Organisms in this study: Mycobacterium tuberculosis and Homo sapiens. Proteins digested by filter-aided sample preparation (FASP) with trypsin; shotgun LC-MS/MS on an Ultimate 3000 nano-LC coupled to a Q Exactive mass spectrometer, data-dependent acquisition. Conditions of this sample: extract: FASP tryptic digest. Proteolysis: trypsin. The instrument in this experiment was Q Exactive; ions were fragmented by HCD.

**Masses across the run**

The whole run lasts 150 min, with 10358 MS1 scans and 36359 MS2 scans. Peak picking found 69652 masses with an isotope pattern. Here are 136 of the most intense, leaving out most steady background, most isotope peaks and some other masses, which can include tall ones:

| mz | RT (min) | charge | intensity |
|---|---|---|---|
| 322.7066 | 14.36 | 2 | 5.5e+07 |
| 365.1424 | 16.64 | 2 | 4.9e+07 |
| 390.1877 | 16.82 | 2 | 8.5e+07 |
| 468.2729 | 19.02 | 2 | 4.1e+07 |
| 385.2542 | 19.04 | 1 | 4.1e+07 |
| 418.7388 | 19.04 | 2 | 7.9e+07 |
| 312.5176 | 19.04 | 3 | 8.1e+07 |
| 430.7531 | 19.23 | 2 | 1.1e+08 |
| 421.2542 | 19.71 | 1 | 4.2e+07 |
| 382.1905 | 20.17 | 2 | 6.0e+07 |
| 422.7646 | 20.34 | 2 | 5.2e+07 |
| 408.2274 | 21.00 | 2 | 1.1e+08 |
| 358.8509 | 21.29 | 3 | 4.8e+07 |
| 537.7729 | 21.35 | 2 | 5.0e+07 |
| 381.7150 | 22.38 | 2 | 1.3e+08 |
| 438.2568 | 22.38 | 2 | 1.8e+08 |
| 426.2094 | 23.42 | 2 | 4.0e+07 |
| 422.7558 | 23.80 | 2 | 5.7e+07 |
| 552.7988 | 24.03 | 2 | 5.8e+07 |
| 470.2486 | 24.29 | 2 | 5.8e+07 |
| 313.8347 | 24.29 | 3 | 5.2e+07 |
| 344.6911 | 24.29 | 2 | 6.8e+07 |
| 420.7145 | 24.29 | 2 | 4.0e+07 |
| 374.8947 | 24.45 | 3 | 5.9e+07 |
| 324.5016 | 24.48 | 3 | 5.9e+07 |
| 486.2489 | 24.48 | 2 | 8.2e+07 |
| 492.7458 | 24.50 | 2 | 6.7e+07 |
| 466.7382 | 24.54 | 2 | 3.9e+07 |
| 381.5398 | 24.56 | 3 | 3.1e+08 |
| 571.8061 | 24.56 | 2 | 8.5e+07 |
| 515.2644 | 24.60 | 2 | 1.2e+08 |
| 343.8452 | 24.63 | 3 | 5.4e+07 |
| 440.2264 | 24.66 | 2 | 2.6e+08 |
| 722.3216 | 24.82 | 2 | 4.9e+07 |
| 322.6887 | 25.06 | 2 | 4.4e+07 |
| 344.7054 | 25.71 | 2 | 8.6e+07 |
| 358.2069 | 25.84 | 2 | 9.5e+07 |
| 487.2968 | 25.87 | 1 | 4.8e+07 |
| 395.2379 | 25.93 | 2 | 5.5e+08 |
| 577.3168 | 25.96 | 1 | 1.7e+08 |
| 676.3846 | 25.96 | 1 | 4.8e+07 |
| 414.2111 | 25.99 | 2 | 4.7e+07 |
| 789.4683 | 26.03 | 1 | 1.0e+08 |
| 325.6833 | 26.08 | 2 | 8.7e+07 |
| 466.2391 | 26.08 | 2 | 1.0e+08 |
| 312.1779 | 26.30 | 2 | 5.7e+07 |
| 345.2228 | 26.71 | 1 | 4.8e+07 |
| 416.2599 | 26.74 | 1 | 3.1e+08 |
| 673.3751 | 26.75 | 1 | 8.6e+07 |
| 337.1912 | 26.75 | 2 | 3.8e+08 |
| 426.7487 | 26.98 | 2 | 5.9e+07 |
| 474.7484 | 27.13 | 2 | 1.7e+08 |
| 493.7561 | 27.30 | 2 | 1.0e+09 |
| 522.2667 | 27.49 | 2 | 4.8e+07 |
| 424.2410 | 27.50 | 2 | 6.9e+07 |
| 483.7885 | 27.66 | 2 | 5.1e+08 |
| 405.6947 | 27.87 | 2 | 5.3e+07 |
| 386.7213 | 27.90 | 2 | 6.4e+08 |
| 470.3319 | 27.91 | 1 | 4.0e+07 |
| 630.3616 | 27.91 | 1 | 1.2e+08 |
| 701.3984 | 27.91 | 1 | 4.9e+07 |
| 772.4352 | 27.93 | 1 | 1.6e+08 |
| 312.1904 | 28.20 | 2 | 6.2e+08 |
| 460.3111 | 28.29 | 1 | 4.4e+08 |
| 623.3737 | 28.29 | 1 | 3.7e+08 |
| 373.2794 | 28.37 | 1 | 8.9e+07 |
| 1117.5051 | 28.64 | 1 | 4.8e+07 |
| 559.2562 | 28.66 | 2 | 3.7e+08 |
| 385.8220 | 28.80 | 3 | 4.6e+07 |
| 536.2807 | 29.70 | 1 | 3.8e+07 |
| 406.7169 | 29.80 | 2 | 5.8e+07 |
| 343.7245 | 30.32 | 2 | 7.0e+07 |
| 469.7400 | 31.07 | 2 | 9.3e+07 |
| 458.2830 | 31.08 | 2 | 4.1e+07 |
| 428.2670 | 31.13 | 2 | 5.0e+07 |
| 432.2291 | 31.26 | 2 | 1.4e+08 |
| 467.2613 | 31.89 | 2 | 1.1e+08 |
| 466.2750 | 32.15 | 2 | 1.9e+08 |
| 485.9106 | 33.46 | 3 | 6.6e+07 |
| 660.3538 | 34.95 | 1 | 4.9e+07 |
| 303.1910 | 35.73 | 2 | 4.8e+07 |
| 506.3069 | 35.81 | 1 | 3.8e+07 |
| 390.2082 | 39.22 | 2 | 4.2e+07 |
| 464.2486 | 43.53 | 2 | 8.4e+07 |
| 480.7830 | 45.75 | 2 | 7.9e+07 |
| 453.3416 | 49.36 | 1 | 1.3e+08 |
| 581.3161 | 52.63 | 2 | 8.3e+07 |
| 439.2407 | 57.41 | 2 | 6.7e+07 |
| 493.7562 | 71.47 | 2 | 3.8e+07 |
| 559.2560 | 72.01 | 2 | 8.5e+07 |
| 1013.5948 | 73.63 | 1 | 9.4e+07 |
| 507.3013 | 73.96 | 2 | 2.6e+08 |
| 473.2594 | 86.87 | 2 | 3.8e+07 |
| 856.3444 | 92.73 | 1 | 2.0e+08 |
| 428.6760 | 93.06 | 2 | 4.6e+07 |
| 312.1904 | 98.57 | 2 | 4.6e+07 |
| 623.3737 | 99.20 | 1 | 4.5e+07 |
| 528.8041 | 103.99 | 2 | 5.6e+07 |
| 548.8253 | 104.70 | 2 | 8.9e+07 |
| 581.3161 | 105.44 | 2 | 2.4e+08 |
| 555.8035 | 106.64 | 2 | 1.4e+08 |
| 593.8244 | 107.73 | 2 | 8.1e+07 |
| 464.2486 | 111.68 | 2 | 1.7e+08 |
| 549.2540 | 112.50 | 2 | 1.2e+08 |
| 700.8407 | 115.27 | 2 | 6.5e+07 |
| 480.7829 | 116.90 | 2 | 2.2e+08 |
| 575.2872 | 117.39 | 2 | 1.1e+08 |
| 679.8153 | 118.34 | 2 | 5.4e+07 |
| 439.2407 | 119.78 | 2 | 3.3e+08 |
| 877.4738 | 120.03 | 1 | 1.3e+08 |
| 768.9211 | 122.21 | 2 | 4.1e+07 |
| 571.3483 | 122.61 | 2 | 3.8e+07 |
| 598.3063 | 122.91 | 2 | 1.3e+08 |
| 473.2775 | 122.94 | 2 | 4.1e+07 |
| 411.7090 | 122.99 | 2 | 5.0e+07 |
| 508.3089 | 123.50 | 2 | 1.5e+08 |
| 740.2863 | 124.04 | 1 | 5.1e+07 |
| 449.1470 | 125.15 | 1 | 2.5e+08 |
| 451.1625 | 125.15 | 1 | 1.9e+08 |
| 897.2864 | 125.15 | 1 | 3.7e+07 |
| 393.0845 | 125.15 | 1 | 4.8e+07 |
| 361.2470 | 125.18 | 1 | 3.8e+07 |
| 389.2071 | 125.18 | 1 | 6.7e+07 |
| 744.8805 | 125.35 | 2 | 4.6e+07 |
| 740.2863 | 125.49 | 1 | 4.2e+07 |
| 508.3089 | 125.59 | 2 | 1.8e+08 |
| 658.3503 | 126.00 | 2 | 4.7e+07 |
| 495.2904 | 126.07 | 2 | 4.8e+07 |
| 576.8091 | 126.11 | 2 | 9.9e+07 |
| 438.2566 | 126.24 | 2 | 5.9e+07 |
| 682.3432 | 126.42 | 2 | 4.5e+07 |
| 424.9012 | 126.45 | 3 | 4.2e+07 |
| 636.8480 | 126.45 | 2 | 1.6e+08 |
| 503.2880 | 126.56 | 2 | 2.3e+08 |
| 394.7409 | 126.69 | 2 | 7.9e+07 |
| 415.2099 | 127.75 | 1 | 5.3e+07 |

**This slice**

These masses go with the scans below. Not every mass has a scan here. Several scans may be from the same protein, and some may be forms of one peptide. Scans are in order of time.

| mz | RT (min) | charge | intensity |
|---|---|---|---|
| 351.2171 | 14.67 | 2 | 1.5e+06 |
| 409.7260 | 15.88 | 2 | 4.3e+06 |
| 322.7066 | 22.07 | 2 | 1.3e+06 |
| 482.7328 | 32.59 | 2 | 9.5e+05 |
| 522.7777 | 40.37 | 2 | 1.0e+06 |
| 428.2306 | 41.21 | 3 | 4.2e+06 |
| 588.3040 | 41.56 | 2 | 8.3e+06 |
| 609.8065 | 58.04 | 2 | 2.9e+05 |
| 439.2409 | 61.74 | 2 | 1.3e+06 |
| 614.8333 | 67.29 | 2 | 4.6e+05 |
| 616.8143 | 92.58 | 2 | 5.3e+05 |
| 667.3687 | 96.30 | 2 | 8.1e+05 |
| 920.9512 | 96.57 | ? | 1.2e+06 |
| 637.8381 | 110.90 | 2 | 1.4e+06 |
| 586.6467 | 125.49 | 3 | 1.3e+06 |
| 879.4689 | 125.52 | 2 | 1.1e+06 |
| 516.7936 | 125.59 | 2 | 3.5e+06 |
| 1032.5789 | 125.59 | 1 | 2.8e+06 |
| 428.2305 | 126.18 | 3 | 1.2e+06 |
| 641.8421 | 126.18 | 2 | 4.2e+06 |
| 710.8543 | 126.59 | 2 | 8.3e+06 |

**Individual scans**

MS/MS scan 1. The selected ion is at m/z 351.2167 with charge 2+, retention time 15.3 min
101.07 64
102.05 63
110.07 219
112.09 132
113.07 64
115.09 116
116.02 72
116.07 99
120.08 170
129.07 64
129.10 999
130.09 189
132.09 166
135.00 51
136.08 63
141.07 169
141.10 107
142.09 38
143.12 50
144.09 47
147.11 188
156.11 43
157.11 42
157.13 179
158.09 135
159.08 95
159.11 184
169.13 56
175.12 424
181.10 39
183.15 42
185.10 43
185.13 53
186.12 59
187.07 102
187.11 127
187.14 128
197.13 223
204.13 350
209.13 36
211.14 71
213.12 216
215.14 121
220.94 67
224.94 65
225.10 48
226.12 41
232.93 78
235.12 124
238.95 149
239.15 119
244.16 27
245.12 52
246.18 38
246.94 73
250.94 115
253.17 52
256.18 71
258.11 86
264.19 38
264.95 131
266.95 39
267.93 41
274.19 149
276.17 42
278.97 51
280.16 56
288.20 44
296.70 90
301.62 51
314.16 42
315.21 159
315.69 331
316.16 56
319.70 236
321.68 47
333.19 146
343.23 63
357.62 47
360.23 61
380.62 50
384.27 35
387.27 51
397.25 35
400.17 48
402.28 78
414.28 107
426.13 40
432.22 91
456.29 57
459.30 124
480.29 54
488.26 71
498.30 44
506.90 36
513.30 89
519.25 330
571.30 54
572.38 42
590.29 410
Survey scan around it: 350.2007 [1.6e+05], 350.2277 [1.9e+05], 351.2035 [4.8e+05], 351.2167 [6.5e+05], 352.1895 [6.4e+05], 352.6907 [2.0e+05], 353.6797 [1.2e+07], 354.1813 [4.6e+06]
Annotated peaks: no ion series assigned
Call: unknown

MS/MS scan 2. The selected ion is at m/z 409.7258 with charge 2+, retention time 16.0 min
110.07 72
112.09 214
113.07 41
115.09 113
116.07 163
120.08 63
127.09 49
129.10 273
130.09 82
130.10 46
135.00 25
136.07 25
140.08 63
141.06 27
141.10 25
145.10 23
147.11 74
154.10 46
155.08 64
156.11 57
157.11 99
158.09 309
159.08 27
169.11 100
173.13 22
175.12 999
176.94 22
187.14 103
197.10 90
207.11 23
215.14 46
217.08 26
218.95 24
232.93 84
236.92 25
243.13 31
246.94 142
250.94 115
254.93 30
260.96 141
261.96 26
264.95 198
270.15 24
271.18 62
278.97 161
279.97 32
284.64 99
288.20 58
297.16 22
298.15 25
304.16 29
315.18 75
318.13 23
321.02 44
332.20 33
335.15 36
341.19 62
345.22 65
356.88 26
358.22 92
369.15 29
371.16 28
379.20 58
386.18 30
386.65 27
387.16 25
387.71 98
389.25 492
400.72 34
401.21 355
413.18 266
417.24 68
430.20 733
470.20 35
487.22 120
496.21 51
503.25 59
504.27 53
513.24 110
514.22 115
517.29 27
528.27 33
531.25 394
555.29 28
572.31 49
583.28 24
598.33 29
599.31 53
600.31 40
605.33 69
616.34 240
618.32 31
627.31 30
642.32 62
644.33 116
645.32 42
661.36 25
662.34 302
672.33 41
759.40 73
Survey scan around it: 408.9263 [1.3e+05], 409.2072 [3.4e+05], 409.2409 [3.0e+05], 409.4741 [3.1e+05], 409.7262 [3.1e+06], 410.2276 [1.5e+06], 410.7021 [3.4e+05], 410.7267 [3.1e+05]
Annotated peaks: y1 +R (175.12) | y2 +L (288.20) | y3 +T (389.25) | y4 +D (504.27) | y5 +T (605.33) | y6 +G (662.34) | b3 +RGT (315.18) | b4 +D (430.20) | b5 +T (531.25) | b6 +L (644.33) | y1-H2O (157.11) | y1-NH3 (158.09) | y2-NH3 (271.18) | y6-NH3 (645.32) | b2-NH3 (197.10) | b3-H2O (297.16) | b3-NH3 (298.15) | b4-NH3 (413.18) | b5-H2O (513.24) | b5-NH3 (514.22) | b6-NH3 (627.31) | a5 (503.25) | a6 (616.34) | p-H2O 2+ (400.72) | p-NH3 2+ (401.21) | int. GT-H2O (141.06) | int. GT (159.08) | int. TL-CO (187.14) | int. TL (215.14) | int. TD (217.08) | int. TDT (318.13) | imm R-NH3 (112.09)
Call: RGTDTLR
Probability: 99%
Runners-up: none found

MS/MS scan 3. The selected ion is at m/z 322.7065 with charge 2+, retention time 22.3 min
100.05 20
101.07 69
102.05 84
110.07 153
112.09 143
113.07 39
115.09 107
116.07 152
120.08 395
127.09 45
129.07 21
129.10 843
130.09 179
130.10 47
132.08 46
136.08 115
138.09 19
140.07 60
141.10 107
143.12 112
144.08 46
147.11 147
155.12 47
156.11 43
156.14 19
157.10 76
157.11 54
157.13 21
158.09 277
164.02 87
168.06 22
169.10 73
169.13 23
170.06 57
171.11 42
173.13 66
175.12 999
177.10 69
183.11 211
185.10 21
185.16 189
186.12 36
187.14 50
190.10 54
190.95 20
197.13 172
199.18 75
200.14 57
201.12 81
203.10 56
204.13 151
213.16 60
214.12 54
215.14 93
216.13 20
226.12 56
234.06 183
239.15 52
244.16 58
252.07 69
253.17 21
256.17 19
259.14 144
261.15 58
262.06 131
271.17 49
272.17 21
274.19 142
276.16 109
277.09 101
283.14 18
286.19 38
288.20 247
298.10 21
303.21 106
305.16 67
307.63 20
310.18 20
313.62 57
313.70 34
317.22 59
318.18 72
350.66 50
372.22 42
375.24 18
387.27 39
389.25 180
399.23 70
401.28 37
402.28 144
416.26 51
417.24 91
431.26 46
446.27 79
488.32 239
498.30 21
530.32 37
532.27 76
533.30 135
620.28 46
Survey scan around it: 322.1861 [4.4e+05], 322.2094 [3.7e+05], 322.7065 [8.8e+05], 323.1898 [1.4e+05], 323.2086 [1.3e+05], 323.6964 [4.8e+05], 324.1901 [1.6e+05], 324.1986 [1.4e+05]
Annotated peaks: y1 +K (147.11) | y2 +G (204.13) | b2 +KA (200.14) | b3 +A (271.17) | b6 +AVG (498.30) | y1-H2O (129.10) | y1-NH3 (130.09) | y2-H2O (186.12) | b2-NH3 (183.11) | b3-H2O (253.17) | p-H2O 2+ (313.70)
Call: KAAAVGK
Probability: 80%
Runners-up: none of these, 20%

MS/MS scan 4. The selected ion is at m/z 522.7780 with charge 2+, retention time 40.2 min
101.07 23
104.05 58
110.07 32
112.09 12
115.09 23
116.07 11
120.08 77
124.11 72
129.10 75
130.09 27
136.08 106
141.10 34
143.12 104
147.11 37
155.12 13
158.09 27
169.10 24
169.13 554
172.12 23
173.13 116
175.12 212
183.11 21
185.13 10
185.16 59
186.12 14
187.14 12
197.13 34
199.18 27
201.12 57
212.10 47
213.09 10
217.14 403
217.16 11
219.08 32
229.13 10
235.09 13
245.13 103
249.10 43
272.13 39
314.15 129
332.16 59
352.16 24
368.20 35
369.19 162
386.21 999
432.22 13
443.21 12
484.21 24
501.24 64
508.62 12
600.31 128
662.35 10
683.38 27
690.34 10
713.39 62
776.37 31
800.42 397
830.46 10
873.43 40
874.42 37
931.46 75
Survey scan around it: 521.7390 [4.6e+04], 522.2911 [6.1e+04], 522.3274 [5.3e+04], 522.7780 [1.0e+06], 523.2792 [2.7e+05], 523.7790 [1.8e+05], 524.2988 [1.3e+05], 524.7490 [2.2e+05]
Annotated peaks: y1 +R (175.12) | y3 +PN (386.21) | y4 +D (501.24) | y5 +V (600.31) | y6 +I (713.39) | y7 +S (800.42) | y8 +M (931.46) | b2 +IM (245.13) | b3 +S (332.16) | y1-NH3 (158.09) | y2-NH3 (272.13) | y3-H2O (368.20) | y3-NH3 (369.19) | y4-NH3 (484.21) | b3-H2O (314.15) | a2 (217.14) | int. SI-CO (173.13) | int. SI-H2O (183.11) | int. SI (201.12) | int. PN (212.10) | int. DP (213.09) | int. MS (219.08) | imm M (104.05) | imm R-NH3 (112.09)
Call: IMSIVDPNR
Probability: 99%
Runners-up: none found

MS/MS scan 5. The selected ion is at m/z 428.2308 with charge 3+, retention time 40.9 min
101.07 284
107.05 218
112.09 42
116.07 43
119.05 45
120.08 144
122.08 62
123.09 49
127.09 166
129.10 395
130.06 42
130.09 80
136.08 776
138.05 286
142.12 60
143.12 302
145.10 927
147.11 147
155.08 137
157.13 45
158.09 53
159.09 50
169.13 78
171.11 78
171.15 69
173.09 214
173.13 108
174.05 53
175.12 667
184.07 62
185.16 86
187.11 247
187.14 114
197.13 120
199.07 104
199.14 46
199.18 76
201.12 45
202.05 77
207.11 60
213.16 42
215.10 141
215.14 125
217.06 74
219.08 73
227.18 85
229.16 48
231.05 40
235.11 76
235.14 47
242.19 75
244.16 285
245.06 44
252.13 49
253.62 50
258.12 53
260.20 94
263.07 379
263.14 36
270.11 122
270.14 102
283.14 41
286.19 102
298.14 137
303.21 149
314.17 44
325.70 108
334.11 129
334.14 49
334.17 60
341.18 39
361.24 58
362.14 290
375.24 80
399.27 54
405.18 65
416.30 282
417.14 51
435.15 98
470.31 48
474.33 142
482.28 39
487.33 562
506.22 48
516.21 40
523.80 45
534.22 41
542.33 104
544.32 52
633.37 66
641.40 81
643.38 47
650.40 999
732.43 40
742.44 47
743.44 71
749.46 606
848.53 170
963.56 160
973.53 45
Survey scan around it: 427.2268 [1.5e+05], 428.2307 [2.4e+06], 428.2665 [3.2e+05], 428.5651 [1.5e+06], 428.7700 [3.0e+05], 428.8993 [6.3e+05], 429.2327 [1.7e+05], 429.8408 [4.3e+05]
Annotated peaks: y1 +R (175.12) | y2 +K (303.21) | y3 +L (416.30) | y4 +A (487.33) | y5 +Y (650.40) | y5 2+ (325.70) | y6 +V (749.46) | y6 2+ (375.24) | y7 +V (848.53) | y8 +D (963.56) | y8 2+ (482.28) | b2 +TA (173.09) | b4 +M[Oxidation]D (435.15) | b5 +V (534.22) | y1-NH3 (158.09) | y2-NH3 (286.19) | y3-NH3 (399.27) | y4-NH3 (470.31) | y5-NH3 (633.37) | y6-NH3 (732.43) | b2-H2O (155.08) | b4-H2O (417.14) | b5-H2O (516.21) | a2 (145.10) | int. VV-CO (171.15) | int. DV-CO (187.11) | int. VV (199.14) | int. YA-CO (207.11) | int. DV (215.10) | int. AM[Oxidation] (219.08) | int. YA (235.11) | int. VY-CO (235.14) | int. LK (242.19) | int. M[Oxidation]D (263.07) | int. VY (263.14) | int. DVV (314.17) | int. AM[Oxidation]D (334.11) | int. VYA (334.17) | int. M[Oxidation]DV (362.14) | imm R-NH3 (112.09) | imm Y (136.08)
Call: TAM[Oxidation]DVVYALKR
Probability: 99%
Runners-up: none found

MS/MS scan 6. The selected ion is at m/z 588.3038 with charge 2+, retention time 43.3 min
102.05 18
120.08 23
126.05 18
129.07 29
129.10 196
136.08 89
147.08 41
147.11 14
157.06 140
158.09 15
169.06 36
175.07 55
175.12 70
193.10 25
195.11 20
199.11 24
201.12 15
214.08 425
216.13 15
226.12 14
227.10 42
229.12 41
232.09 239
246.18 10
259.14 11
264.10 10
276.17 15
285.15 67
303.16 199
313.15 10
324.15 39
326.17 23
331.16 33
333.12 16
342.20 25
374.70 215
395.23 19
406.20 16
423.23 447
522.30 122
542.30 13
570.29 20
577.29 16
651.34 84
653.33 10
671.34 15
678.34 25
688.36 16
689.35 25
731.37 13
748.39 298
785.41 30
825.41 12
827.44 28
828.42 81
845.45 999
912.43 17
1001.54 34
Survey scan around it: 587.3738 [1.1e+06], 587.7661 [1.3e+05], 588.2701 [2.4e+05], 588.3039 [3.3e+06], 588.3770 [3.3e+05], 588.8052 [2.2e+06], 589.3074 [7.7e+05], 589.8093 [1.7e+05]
Annotated peaks: y1 +R (175.12) | y2 +T (276.17) | y4 +VF (522.30) | y5 +E (651.34) | y6 +P (748.39) | y6 2+ (374.70) | y7 +P (845.45) | y9 +GV (1001.54) | b2 +SS (175.07) | b3 +G (232.09) | b4 +V (331.16) | y1-NH3 (158.09) | y2-NH3 (259.14) | y3-NH3 (406.20) | y6-NH3 (731.37) | y7-H2O (827.44) | y7-NH3 (828.42) | b2-H2O (157.06) | b3-H2O (214.08) | b4-H2O (313.15) | a2 (147.08) | a4 (303.16) | int. PP (195.11) | int. PE-CO (199.11) | int. EV-CO (201.12) | int. PE (227.10) | int. EV (229.12) | int. PPE (324.15) | int. PEV (326.17) | int. PPEVF (570.29) | int. PPEVFT (671.34) | imm E (102.05) | imm F (120.08)
Call: SSGVPPEVFTR
Probability: 99%
Runners-up: none found

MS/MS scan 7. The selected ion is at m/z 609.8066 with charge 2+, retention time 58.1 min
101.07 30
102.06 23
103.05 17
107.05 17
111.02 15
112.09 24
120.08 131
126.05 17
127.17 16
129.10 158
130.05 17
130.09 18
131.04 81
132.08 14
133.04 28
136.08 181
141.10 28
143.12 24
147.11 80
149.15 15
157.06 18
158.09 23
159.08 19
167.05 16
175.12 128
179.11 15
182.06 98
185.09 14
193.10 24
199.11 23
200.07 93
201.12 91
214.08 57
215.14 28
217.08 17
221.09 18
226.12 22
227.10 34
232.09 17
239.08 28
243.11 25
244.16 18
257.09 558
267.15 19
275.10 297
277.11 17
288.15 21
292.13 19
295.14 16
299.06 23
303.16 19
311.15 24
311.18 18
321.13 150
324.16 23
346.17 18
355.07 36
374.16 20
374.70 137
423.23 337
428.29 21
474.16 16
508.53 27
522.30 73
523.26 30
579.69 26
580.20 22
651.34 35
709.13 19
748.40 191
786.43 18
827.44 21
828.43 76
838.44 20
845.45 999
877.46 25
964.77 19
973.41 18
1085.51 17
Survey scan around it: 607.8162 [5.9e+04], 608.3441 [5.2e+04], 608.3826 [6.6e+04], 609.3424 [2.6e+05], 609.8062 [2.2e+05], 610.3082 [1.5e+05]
Compared with scan 6, the neutral mass is about 43.01 Da heavier. The peaks in common include that scan's y1, y4, y5, y6, y6 2+ and y7. Moved by the same mass: that scan's b3 to 275.10, b4 to 374.16.
Annotated peaks: y1 +R (175.12) | y3 +FT (423.23) | y4 +V (522.30) | y5 +E (651.34) | y6 +P (748.40) | y6 2+ (374.70) | y7 +P (845.45) | b1 +[Carbamyl]-S (131.04) | b3 +SG (275.10) | b4 +V (374.16) | y1-NH3 (158.09) | y7-H2O (827.44) | y7-NH3 (828.43) | b2-H2O (200.07) | b3-H2O (257.09) | a1 (103.05) | a4 (346.17) | int. PE-CO (199.11) | int. PE (227.10) | imm E (102.06) | imm R-NH3 (112.09) | imm F (120.08)
Call: [Carbamyl]-SSGVPPEVFTR
Probability: 90%
Runners-up: none found

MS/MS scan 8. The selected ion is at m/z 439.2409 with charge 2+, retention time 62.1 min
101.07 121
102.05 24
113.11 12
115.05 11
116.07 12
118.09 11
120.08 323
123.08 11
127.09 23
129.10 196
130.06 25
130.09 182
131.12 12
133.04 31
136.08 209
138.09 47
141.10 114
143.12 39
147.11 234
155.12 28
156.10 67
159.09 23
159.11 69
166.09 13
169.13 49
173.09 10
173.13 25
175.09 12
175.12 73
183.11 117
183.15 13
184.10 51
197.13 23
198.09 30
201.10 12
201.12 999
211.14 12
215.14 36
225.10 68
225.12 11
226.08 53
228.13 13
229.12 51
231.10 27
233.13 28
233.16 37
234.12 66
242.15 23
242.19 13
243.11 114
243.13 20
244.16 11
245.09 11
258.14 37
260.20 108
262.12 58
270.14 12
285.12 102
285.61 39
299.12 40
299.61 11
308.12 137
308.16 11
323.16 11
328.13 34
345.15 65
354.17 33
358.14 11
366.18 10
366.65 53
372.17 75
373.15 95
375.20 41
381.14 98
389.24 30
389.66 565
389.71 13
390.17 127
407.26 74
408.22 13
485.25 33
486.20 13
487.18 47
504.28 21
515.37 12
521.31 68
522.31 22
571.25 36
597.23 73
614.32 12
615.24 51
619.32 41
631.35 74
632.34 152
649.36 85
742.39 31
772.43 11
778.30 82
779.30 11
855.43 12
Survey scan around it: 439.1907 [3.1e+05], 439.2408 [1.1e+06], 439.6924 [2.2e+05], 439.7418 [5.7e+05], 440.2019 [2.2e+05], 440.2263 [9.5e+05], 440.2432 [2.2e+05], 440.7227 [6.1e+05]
Annotated peaks: y1 +K (147.11) | y2 +L (260.20) | y3 +F (407.26) | y4 +N (521.31) | y5 +Q (649.36) | b2 +DL (229.12) | y1-H2O (129.10) | y1-NH3 (130.09) | y2-H2O (242.19) | y4-NH3 (504.28) | y5-NH3 (632.34) | a2 (201.12) | int. NFL (375.20) | int. QNF (390.17) | imm Q (101.07) | imm F (120.08)
Call: DLQNFLK
Probability: 85%
Runners-up: none of these, 15%

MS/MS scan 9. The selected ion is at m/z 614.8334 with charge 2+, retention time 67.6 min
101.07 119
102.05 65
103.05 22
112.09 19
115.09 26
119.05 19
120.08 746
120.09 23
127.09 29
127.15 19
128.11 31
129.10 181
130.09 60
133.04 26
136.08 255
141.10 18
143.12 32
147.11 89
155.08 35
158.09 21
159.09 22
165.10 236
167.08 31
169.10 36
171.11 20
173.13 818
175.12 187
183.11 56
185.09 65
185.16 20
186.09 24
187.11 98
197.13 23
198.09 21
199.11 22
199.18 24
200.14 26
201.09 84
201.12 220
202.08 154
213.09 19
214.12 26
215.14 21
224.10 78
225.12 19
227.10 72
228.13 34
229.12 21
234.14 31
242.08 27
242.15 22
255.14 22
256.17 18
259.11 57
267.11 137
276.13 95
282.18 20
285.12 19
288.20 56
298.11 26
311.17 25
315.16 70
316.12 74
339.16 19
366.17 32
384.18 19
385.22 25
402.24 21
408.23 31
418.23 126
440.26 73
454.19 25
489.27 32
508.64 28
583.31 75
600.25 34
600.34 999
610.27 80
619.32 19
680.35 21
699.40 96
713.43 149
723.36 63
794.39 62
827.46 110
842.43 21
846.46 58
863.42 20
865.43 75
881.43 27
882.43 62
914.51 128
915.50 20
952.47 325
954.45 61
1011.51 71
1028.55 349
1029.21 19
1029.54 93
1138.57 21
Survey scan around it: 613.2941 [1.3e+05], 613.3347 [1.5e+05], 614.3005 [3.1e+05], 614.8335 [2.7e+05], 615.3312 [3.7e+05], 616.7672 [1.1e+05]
Annotated peaks: y1 +R (175.12) | y2 +L (288.20) | y3 +N (402.24) | y5 +PT (600.34) | y6 +I (713.43) | y7 +N (827.46) | y8 +S (914.51) | y9 +N (1028.55) | b2 +TV (201.12) | b3 +N (315.16) | y1-NH3 (158.09) | y3-NH3 (385.22) | y5-NH3 (583.31) | y9-NH3 (1011.51) | b2-H2O (183.11) | b4-H2O (384.18) | a2 (173.13) | int. NSN-H2O (298.11) | int. NSN (316.12) | imm R-NH3 (112.09)
Call: TVNSNIPTNLR
Probability: 99%
Runners-up: none found

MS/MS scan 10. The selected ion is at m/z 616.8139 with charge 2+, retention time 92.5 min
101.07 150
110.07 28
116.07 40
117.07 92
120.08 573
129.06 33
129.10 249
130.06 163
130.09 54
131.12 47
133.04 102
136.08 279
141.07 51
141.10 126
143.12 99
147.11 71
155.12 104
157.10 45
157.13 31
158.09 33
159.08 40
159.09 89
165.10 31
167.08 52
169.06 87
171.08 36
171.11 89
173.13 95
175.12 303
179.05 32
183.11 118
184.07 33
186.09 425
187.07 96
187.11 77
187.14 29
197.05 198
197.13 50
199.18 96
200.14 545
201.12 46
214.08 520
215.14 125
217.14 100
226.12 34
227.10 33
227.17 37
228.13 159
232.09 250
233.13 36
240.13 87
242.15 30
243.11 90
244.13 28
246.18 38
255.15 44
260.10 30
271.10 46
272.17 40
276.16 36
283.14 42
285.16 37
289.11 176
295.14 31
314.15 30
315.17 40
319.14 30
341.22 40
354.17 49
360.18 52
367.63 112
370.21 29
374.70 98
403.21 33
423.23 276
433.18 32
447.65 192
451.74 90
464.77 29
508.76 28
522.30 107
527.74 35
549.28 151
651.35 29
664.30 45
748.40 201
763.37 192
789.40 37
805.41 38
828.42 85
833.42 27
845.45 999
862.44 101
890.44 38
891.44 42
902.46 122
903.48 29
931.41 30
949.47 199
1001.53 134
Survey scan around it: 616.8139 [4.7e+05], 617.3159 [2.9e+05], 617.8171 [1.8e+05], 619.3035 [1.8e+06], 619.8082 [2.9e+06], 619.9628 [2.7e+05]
Compared with scan 6, this peptide measures about 57.02 Da heavier. Recurring here: that scan's y1, y2, y4, y5, y6, y6 2+, y7 and y9. Moved by the same mass: that scan's b2 to 232.09, b3 to 289.11.
Annotated peaks: y1 +R (175.12) | y2 +T (276.16) | y3 +F (423.23) | y4 +V (522.30) | y5 +E (651.35) | y6 +P (748.40) | y6 2+ (374.70) | y7 +P (845.45) | y9 +GV (1001.53) | b2 +[Carbamidomethyl]-SS (232.09) | b3 +G (289.11) | y1-NH3 (158.09) | y7-NH3 (828.42) | b2-H2O (214.08) | b3-H2O (271.10) | a1 (117.07) | int. SGV-H2O (226.12) | int. SGV (244.13) | imm F (120.08)
Call: [Carbamidomethyl]-SSGVPPEVFTR
Probability: 70%
Runners-up: none of these, 30%

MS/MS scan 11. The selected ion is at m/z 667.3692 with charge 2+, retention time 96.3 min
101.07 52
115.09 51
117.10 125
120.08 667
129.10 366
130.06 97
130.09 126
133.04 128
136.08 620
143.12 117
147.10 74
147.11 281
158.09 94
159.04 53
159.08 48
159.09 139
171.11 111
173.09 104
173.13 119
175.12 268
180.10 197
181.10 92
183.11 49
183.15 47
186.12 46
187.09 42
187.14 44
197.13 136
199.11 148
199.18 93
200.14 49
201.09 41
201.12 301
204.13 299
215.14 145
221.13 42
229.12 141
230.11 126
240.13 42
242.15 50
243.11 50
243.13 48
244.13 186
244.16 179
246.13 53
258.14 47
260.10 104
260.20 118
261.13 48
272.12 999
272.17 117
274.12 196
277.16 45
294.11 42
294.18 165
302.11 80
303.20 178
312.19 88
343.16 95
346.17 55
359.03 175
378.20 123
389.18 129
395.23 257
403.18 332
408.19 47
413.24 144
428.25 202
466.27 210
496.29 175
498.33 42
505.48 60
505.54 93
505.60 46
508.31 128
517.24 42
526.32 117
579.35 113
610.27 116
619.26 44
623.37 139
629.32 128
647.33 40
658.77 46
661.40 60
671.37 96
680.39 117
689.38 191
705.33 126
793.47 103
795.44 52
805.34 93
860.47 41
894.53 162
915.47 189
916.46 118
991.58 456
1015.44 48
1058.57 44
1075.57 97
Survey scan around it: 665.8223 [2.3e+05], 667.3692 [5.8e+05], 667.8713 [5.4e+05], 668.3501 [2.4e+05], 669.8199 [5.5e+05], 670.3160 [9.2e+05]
Annotated peaks: y1 +K (147.11) | y2 +G (204.13) | y3 +V (303.20) | y4 +Y (466.27) | y5 +L (579.35) | y6 +T (680.39) | y7 +L (793.47) | y8 +T (894.53) | y9 +P (991.58) | y9 2+ (496.29) | b1 +[Carbamyl]-D (159.04) | b2 +I (272.12) | b3 +A (343.16) | y1-H2O (129.10) | y1-NH3 (130.09) | y2-H2O (186.12) | a2 (244.13) | int. PTL-H2O (294.18) | int. PTL (312.19) | int. TLY (378.20) | int. PTLT (413.24) | int. PTLTL (526.32) | int. PTLTLY (689.38) | imm Y (136.08)
Call: [Carbamyl]-DIAPTLTLYVGK
Probability: 85%
Runners-up: none of these, 15%

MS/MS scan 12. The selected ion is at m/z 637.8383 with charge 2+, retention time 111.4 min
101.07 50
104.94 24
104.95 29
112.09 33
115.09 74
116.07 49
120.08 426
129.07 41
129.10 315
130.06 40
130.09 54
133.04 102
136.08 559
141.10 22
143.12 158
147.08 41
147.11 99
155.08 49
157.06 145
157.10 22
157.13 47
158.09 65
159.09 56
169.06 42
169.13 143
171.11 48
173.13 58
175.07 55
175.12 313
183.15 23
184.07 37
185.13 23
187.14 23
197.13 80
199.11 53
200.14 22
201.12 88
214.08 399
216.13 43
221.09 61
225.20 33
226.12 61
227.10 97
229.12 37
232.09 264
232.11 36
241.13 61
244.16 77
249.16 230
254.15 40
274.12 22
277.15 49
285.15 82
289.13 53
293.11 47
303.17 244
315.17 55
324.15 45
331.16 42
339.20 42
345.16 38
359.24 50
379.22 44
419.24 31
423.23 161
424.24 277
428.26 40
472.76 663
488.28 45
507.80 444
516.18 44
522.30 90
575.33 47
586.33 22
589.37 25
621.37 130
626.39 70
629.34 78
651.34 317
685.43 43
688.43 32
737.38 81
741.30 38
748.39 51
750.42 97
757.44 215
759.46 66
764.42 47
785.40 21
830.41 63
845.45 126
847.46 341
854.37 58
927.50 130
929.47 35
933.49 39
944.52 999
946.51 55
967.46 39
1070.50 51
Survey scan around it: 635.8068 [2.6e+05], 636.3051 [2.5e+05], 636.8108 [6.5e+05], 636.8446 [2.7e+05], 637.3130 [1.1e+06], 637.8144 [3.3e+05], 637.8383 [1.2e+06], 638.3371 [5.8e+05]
Relative to scan 6, the neutral mass is about 99.07 Da heavier. The peaks in common include that scan's b2, b3 and b4. Shifted by that mass, divided by the ion's charge: scan 6's y4 to 621.37 (y5 here), y5 to 750.42 (y6 here), y6 to 847.46 (y7 here), y6 2+ to 424.24 (y7 2+ here), y7 to 944.52 (y8 here).
Annotated peaks: y4 (522.30) | y5 +V (621.37) | y6 +E (750.42) | y7 +P (847.46) | y7 2+ (424.24) | y8 +P (944.52) | y8 2+ (472.76) | b2 +SS (175.07) | b3 +G (232.09) | b4 +V (331.16) | b2-H2O (157.06) | b3-H2O (214.08) | a2 (147.08) | a4 (303.17) | int. GVP (254.15) | int. PPE (324.15) | imm R-NH3 (112.09) | imm F (120.08)
Call: SSGVPPEVFTRV
Probability: 99%
Runners-up: none found

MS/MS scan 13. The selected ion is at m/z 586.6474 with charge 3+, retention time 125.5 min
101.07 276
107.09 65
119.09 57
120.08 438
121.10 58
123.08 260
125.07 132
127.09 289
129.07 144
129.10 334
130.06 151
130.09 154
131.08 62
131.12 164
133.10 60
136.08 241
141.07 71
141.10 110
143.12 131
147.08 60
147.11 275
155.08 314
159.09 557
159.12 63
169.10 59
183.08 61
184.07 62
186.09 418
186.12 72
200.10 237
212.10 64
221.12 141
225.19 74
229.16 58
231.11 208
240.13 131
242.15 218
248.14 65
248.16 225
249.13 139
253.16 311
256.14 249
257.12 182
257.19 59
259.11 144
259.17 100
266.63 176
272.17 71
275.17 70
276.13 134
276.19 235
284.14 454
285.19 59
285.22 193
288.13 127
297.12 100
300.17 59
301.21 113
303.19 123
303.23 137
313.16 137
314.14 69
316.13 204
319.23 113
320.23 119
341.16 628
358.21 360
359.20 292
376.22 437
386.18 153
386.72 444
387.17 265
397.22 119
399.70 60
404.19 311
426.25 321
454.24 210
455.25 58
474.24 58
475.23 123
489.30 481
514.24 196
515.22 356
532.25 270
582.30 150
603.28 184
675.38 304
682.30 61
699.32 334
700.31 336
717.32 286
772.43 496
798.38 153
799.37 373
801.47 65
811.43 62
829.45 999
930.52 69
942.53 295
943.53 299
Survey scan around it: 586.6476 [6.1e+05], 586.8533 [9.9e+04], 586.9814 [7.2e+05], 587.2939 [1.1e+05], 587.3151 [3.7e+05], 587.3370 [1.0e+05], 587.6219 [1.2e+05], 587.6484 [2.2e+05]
Annotated peaks: y1 +K (147.11) | y2 +T (248.16) | y3 +Q (376.22) | y4 +I (489.30) | y5 +W (675.38) | y6 +P (772.43) | y6 2+ (386.72) | y7 +G (829.45) | y8 +I (942.53) | b2 +QF (276.13) | b4 +GA (404.19) | b5 +Q (532.25) | b6 +A (603.28) | b7 +N (717.32) | y1-H2O (129.10) | y1-NH3 (130.09) | y3-H2O (358.21) | y7-H2O (811.43) | b2-NH3 (259.11) | b3-NH3 (316.13) | b4-H2O (386.18) | b4-NH3 (387.17) | b5-H2O (514.24) | b5-NH3 (515.22) | b7-H2O (699.32) | b7-NH3 (700.31) | b8-H2O (798.38) | b8-NH3 (799.37) | a1 (101.07) | a2 (248.14) | int. GP-CO (127.09) | int. GA (129.07) | int. GP (155.08) | int. AN (186.09) | int. AQ (200.10) | int. IQ (242.15) | int. PW-CO (256.14) | int. GAQ (257.12) | int. WI-CO (272.17) | int. PW (284.14) | int. WI (300.17) | int. QAN (314.14) | int. GPW (341.16) | int. PWI (397.22) | int. IGPW (454.24) | imm F (120.08) | imm W (159.09) | y8 13C (943.53)
Call: QFGAQANVIGPWIQTK
Probability: 99%
Runners-up: none found

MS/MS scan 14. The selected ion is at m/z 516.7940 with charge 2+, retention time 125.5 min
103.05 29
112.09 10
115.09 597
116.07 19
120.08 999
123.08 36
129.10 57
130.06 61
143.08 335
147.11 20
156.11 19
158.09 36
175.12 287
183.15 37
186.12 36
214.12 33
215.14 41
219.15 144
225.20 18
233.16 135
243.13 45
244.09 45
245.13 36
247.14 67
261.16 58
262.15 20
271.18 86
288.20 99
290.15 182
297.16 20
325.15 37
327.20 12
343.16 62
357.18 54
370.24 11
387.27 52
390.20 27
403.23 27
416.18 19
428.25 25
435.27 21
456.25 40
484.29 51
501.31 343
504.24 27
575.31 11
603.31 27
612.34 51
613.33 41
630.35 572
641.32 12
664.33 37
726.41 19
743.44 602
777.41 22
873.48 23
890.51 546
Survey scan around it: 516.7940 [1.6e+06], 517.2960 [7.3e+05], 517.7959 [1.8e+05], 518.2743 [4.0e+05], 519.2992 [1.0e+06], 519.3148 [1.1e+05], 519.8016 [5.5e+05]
Annotated peaks: y1 +R (175.12) | y2 +I (288.20) | y3 +V (387.27) | y4 +N (501.31) | y5 +E (630.35) | y6 +L (743.44) | y7 +F (890.51) | b1 +[Carbamyl]-V (143.08) | b2 +F (290.15) | b3 +L (403.23) | y1-NH3 (158.09) | y2-NH3 (271.18) | y3-NH3 (370.24) | y4-NH3 (484.29) | y5-H2O (612.34) | y5-NH3 (613.33) | y6-NH3 (726.41) | y7-NH3 (873.48) | a1 (115.09) | a2 (262.15) | int. NV-CO (186.12) | int. NV (214.12) | int. LE-CO (215.14) | int. FL-CO (233.16) | int. LE (243.13) | int. EN (244.09) | int. FL (261.16) | int. ENV-H2O (325.15) | int. NVI (327.20) | int. ENV (343.16) | int. LEN (357.18) | int. FLE (390.20) | int. LENV (456.25) | int. FLEN (504.24) | imm R-NH3 (112.09) | imm F (120.08)
Call: [Carbamyl]-VFLENVIR
Probability: 90%
Runners-up: none found

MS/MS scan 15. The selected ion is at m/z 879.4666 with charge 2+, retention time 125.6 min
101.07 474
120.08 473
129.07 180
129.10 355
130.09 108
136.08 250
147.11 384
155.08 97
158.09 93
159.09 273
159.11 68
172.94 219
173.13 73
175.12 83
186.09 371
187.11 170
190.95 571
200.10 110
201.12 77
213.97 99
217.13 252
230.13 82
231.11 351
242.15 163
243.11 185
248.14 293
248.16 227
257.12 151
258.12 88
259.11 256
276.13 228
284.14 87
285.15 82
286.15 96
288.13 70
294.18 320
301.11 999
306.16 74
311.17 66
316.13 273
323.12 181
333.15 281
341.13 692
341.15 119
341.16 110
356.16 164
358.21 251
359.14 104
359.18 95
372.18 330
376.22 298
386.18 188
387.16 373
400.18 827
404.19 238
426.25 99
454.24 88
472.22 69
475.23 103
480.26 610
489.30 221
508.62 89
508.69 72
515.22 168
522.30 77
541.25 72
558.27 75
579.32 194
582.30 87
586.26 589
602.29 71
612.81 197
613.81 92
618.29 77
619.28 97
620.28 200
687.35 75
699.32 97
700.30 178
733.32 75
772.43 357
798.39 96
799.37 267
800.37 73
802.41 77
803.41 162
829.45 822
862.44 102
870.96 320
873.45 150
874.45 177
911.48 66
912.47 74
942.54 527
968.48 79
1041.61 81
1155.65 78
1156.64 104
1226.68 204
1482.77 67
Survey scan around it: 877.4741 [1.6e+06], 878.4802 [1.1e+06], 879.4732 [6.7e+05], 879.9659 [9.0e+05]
The same neutral mass as scan 13, in a different charge state and at about the same time. Shared peaks include that scan's b4, y1, y2, y3, y4, y6, y7 and y8.
Annotated peaks: y1 +K (147.11) | y2 +T (248.16) | y3 +Q (376.22) | y4 +I (489.30) | y6 +PW (772.43) | y7 +G (829.45) | y8 +I (942.54) | y9 +V (1041.61) | y10 +N (1155.65) | y11 +A (1226.68) | b2 +QF (276.13) | b3 +G (333.15) | b4 +A (404.19) | y1-H2O (129.10) | y1-NH3 (130.09) | y3-H2O (358.21) | b2-H2O (258.12) | b2-NH3 (259.11) | b3-NH3 (316.13) | b4-H2O (386.18) | b4-NH3 (387.16) | b5-NH3 (515.22) | b6-NH3 (586.26) | b7-H2O (699.32) | b7-NH3 (700.30) | b8-H2O (798.39) | b8-NH3 (799.37) | b9-H2O (911.48) | b10-H2O (968.48) | a1 (101.07) | a2 (248.14) | p-NH3 2+ (870.96) | int. GA (129.07) | int. GP (155.08) | int. AN-CO (158.09) | int. AN (186.09) | int. AQ (200.10) | int. IQ (242.15) | int. GAQ (257.12) | int. PW (284.14) | int. ANV (285.15) | int. IGPW (454.24) | imm F (120.08) | imm W (159.09) | b9-H2O 13C (912.47)
Call: QFGAQANVIGPWIQTK
Probability: 99%
Runners-up: none found

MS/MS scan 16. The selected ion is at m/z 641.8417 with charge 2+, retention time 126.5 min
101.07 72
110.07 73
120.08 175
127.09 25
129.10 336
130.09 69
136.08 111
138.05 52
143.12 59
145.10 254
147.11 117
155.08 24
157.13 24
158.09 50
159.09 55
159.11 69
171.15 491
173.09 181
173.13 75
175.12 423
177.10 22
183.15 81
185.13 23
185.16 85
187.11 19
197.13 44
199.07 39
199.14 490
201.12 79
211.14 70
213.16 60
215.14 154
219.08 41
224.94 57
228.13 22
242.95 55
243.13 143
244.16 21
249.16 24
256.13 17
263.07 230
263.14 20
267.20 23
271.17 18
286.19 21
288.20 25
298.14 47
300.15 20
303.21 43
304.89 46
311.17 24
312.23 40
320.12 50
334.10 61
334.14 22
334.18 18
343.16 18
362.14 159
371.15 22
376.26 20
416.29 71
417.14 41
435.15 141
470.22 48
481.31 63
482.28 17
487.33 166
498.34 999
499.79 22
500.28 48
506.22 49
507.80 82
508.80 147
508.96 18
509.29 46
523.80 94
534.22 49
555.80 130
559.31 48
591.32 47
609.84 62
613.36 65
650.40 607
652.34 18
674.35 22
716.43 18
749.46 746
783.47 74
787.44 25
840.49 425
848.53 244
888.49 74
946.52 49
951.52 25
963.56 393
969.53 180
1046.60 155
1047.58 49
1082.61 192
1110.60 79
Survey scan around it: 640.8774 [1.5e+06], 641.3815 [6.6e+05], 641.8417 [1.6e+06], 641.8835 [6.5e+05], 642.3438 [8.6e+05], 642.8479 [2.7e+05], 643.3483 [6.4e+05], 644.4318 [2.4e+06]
Same neutral mass as scan 5, in a different charge state, but 86 min later. Recurring here: that scan's y2, y3, y4, y5, y6, y7, y8 and y8 2+.
Annotated peaks: y1 +R (175.12) | y2 +K (303.21) | y3 +L (416.29) | y4 +A (487.33) | y5 +Y (650.40) | y6 +V (749.46) | y7 +V (848.53) | y8 +D (963.56) | y8 2+ (482.28) | y9 +M[Oxidation] (1110.60) | y9 2+ (555.80) | y10 2+ +A (591.32) | b2 +TA (173.09) | b3 +M[Oxidation] (320.12) | b4 +D (435.15) | b5 +V (534.22) | y1-NH3 (158.09) | y2-NH3 (286.19) | y8-NH3 (946.52) | y9-CH4SO (1046.60) | y9-CH4SO 2+ (523.80) | y10-CH4SO 2+ (559.31) | b2-H2O (155.08) | b3-CH4SO (256.13) | b4-CH4SO (371.15) | b4-H2O (417.14) | b5-CH4SO (470.22) | a2 (145.10) | a5 (506.22) | p-CH4SO 2+ (609.84) | int. AM[Oxidation]D (334.10) | int. VYA (334.18) | int. M[Oxidation]DV (362.14) | imm Y (136.08)
Call: TAM[Oxidation]DVVYALKR
Probability: 99%
Runners-up: none found

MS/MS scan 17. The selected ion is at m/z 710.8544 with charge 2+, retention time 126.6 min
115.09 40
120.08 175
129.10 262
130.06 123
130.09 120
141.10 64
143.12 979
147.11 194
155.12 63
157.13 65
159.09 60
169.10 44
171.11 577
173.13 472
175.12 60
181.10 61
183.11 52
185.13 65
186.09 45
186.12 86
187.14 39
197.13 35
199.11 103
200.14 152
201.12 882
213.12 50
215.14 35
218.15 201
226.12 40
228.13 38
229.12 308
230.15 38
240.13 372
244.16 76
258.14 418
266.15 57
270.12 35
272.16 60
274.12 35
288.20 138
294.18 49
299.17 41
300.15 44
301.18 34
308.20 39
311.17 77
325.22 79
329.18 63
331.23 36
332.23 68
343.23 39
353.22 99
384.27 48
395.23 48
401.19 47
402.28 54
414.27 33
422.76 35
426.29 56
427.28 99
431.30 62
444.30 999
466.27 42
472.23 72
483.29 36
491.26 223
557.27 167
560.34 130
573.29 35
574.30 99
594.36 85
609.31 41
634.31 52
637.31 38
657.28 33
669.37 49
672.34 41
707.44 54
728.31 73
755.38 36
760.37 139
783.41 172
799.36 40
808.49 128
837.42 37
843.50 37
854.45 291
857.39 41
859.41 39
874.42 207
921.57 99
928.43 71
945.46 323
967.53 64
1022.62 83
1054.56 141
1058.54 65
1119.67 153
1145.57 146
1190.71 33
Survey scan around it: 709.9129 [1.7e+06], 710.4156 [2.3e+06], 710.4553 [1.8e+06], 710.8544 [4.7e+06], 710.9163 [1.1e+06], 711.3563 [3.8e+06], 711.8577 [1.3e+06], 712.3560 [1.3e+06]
Annotated peaks: no ion series assigned
Call: no confident match

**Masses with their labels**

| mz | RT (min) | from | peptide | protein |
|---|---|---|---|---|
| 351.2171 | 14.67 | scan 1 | unknown | - |
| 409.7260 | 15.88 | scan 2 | RGTDTLR | CTSG |
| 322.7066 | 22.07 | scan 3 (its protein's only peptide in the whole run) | KAAAVGK (uncertain) | dctA, if the peptide is right (rests on one peptide) |
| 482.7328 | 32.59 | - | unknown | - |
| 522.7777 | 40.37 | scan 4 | IMSIVDPNR | ACTN1 |
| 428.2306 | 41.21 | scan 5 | TAM[Oxidation]DVVYALKR | H4C1 |
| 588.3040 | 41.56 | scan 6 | SSGVPPEVFTR | CTSG |
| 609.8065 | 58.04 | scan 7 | [Carbamyl]-SSGVPPEVFTR | CTSG |
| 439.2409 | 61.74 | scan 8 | DLQNFLK | S100A9 |
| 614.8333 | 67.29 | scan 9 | TVNSNIPTNLR | FGB |
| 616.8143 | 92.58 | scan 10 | [Carbamidomethyl]-SSGVPPEVFTR (uncertain) | CTSG, if the peptide is right |
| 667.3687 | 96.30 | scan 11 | [Carbamyl]-DIAPTLTLYVGK | HP (or a close relative) |
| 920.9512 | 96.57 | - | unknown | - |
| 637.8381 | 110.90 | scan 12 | SSGVPPEVFTRV | CTSG |
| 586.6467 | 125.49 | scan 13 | QFGAQANVIGPWIQTK | ACTN1 |
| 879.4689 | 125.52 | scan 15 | QFGAQANVIGPWIQTK | ACTN1 |
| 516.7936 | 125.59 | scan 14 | [Carbamyl]-VFLENVIR | H4C1 |
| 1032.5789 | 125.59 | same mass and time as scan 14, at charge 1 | [Carbamyl]-VFLENVIR | H4C1 |
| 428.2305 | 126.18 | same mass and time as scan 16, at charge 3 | TAM[Oxidation]DVVYALKR | H4C1 |
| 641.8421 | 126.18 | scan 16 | TAM[Oxidation]DVVYALKR | H4C1 |
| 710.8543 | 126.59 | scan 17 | unknown | - |

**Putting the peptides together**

- Scans 2, 6, 7 and 12: 3 peptides of Cathepsin G (CTSG, P08311). These scans cover residues 154-160 and 220-231 of its 255 residues. Scan 10 may belong here too.
- Scans 4, 13 and 15: 2 peptides of Alpha-actinin-1 (ACTN1, P12814). These scans cover residues 634-649 and 795-803 of its 892 residues.
- Scans 5, 14 and 16: 2 peptides of Histone H4 (H4C1, P62805). These scans cover residues 61-68 and 83-93 of its 103 residues.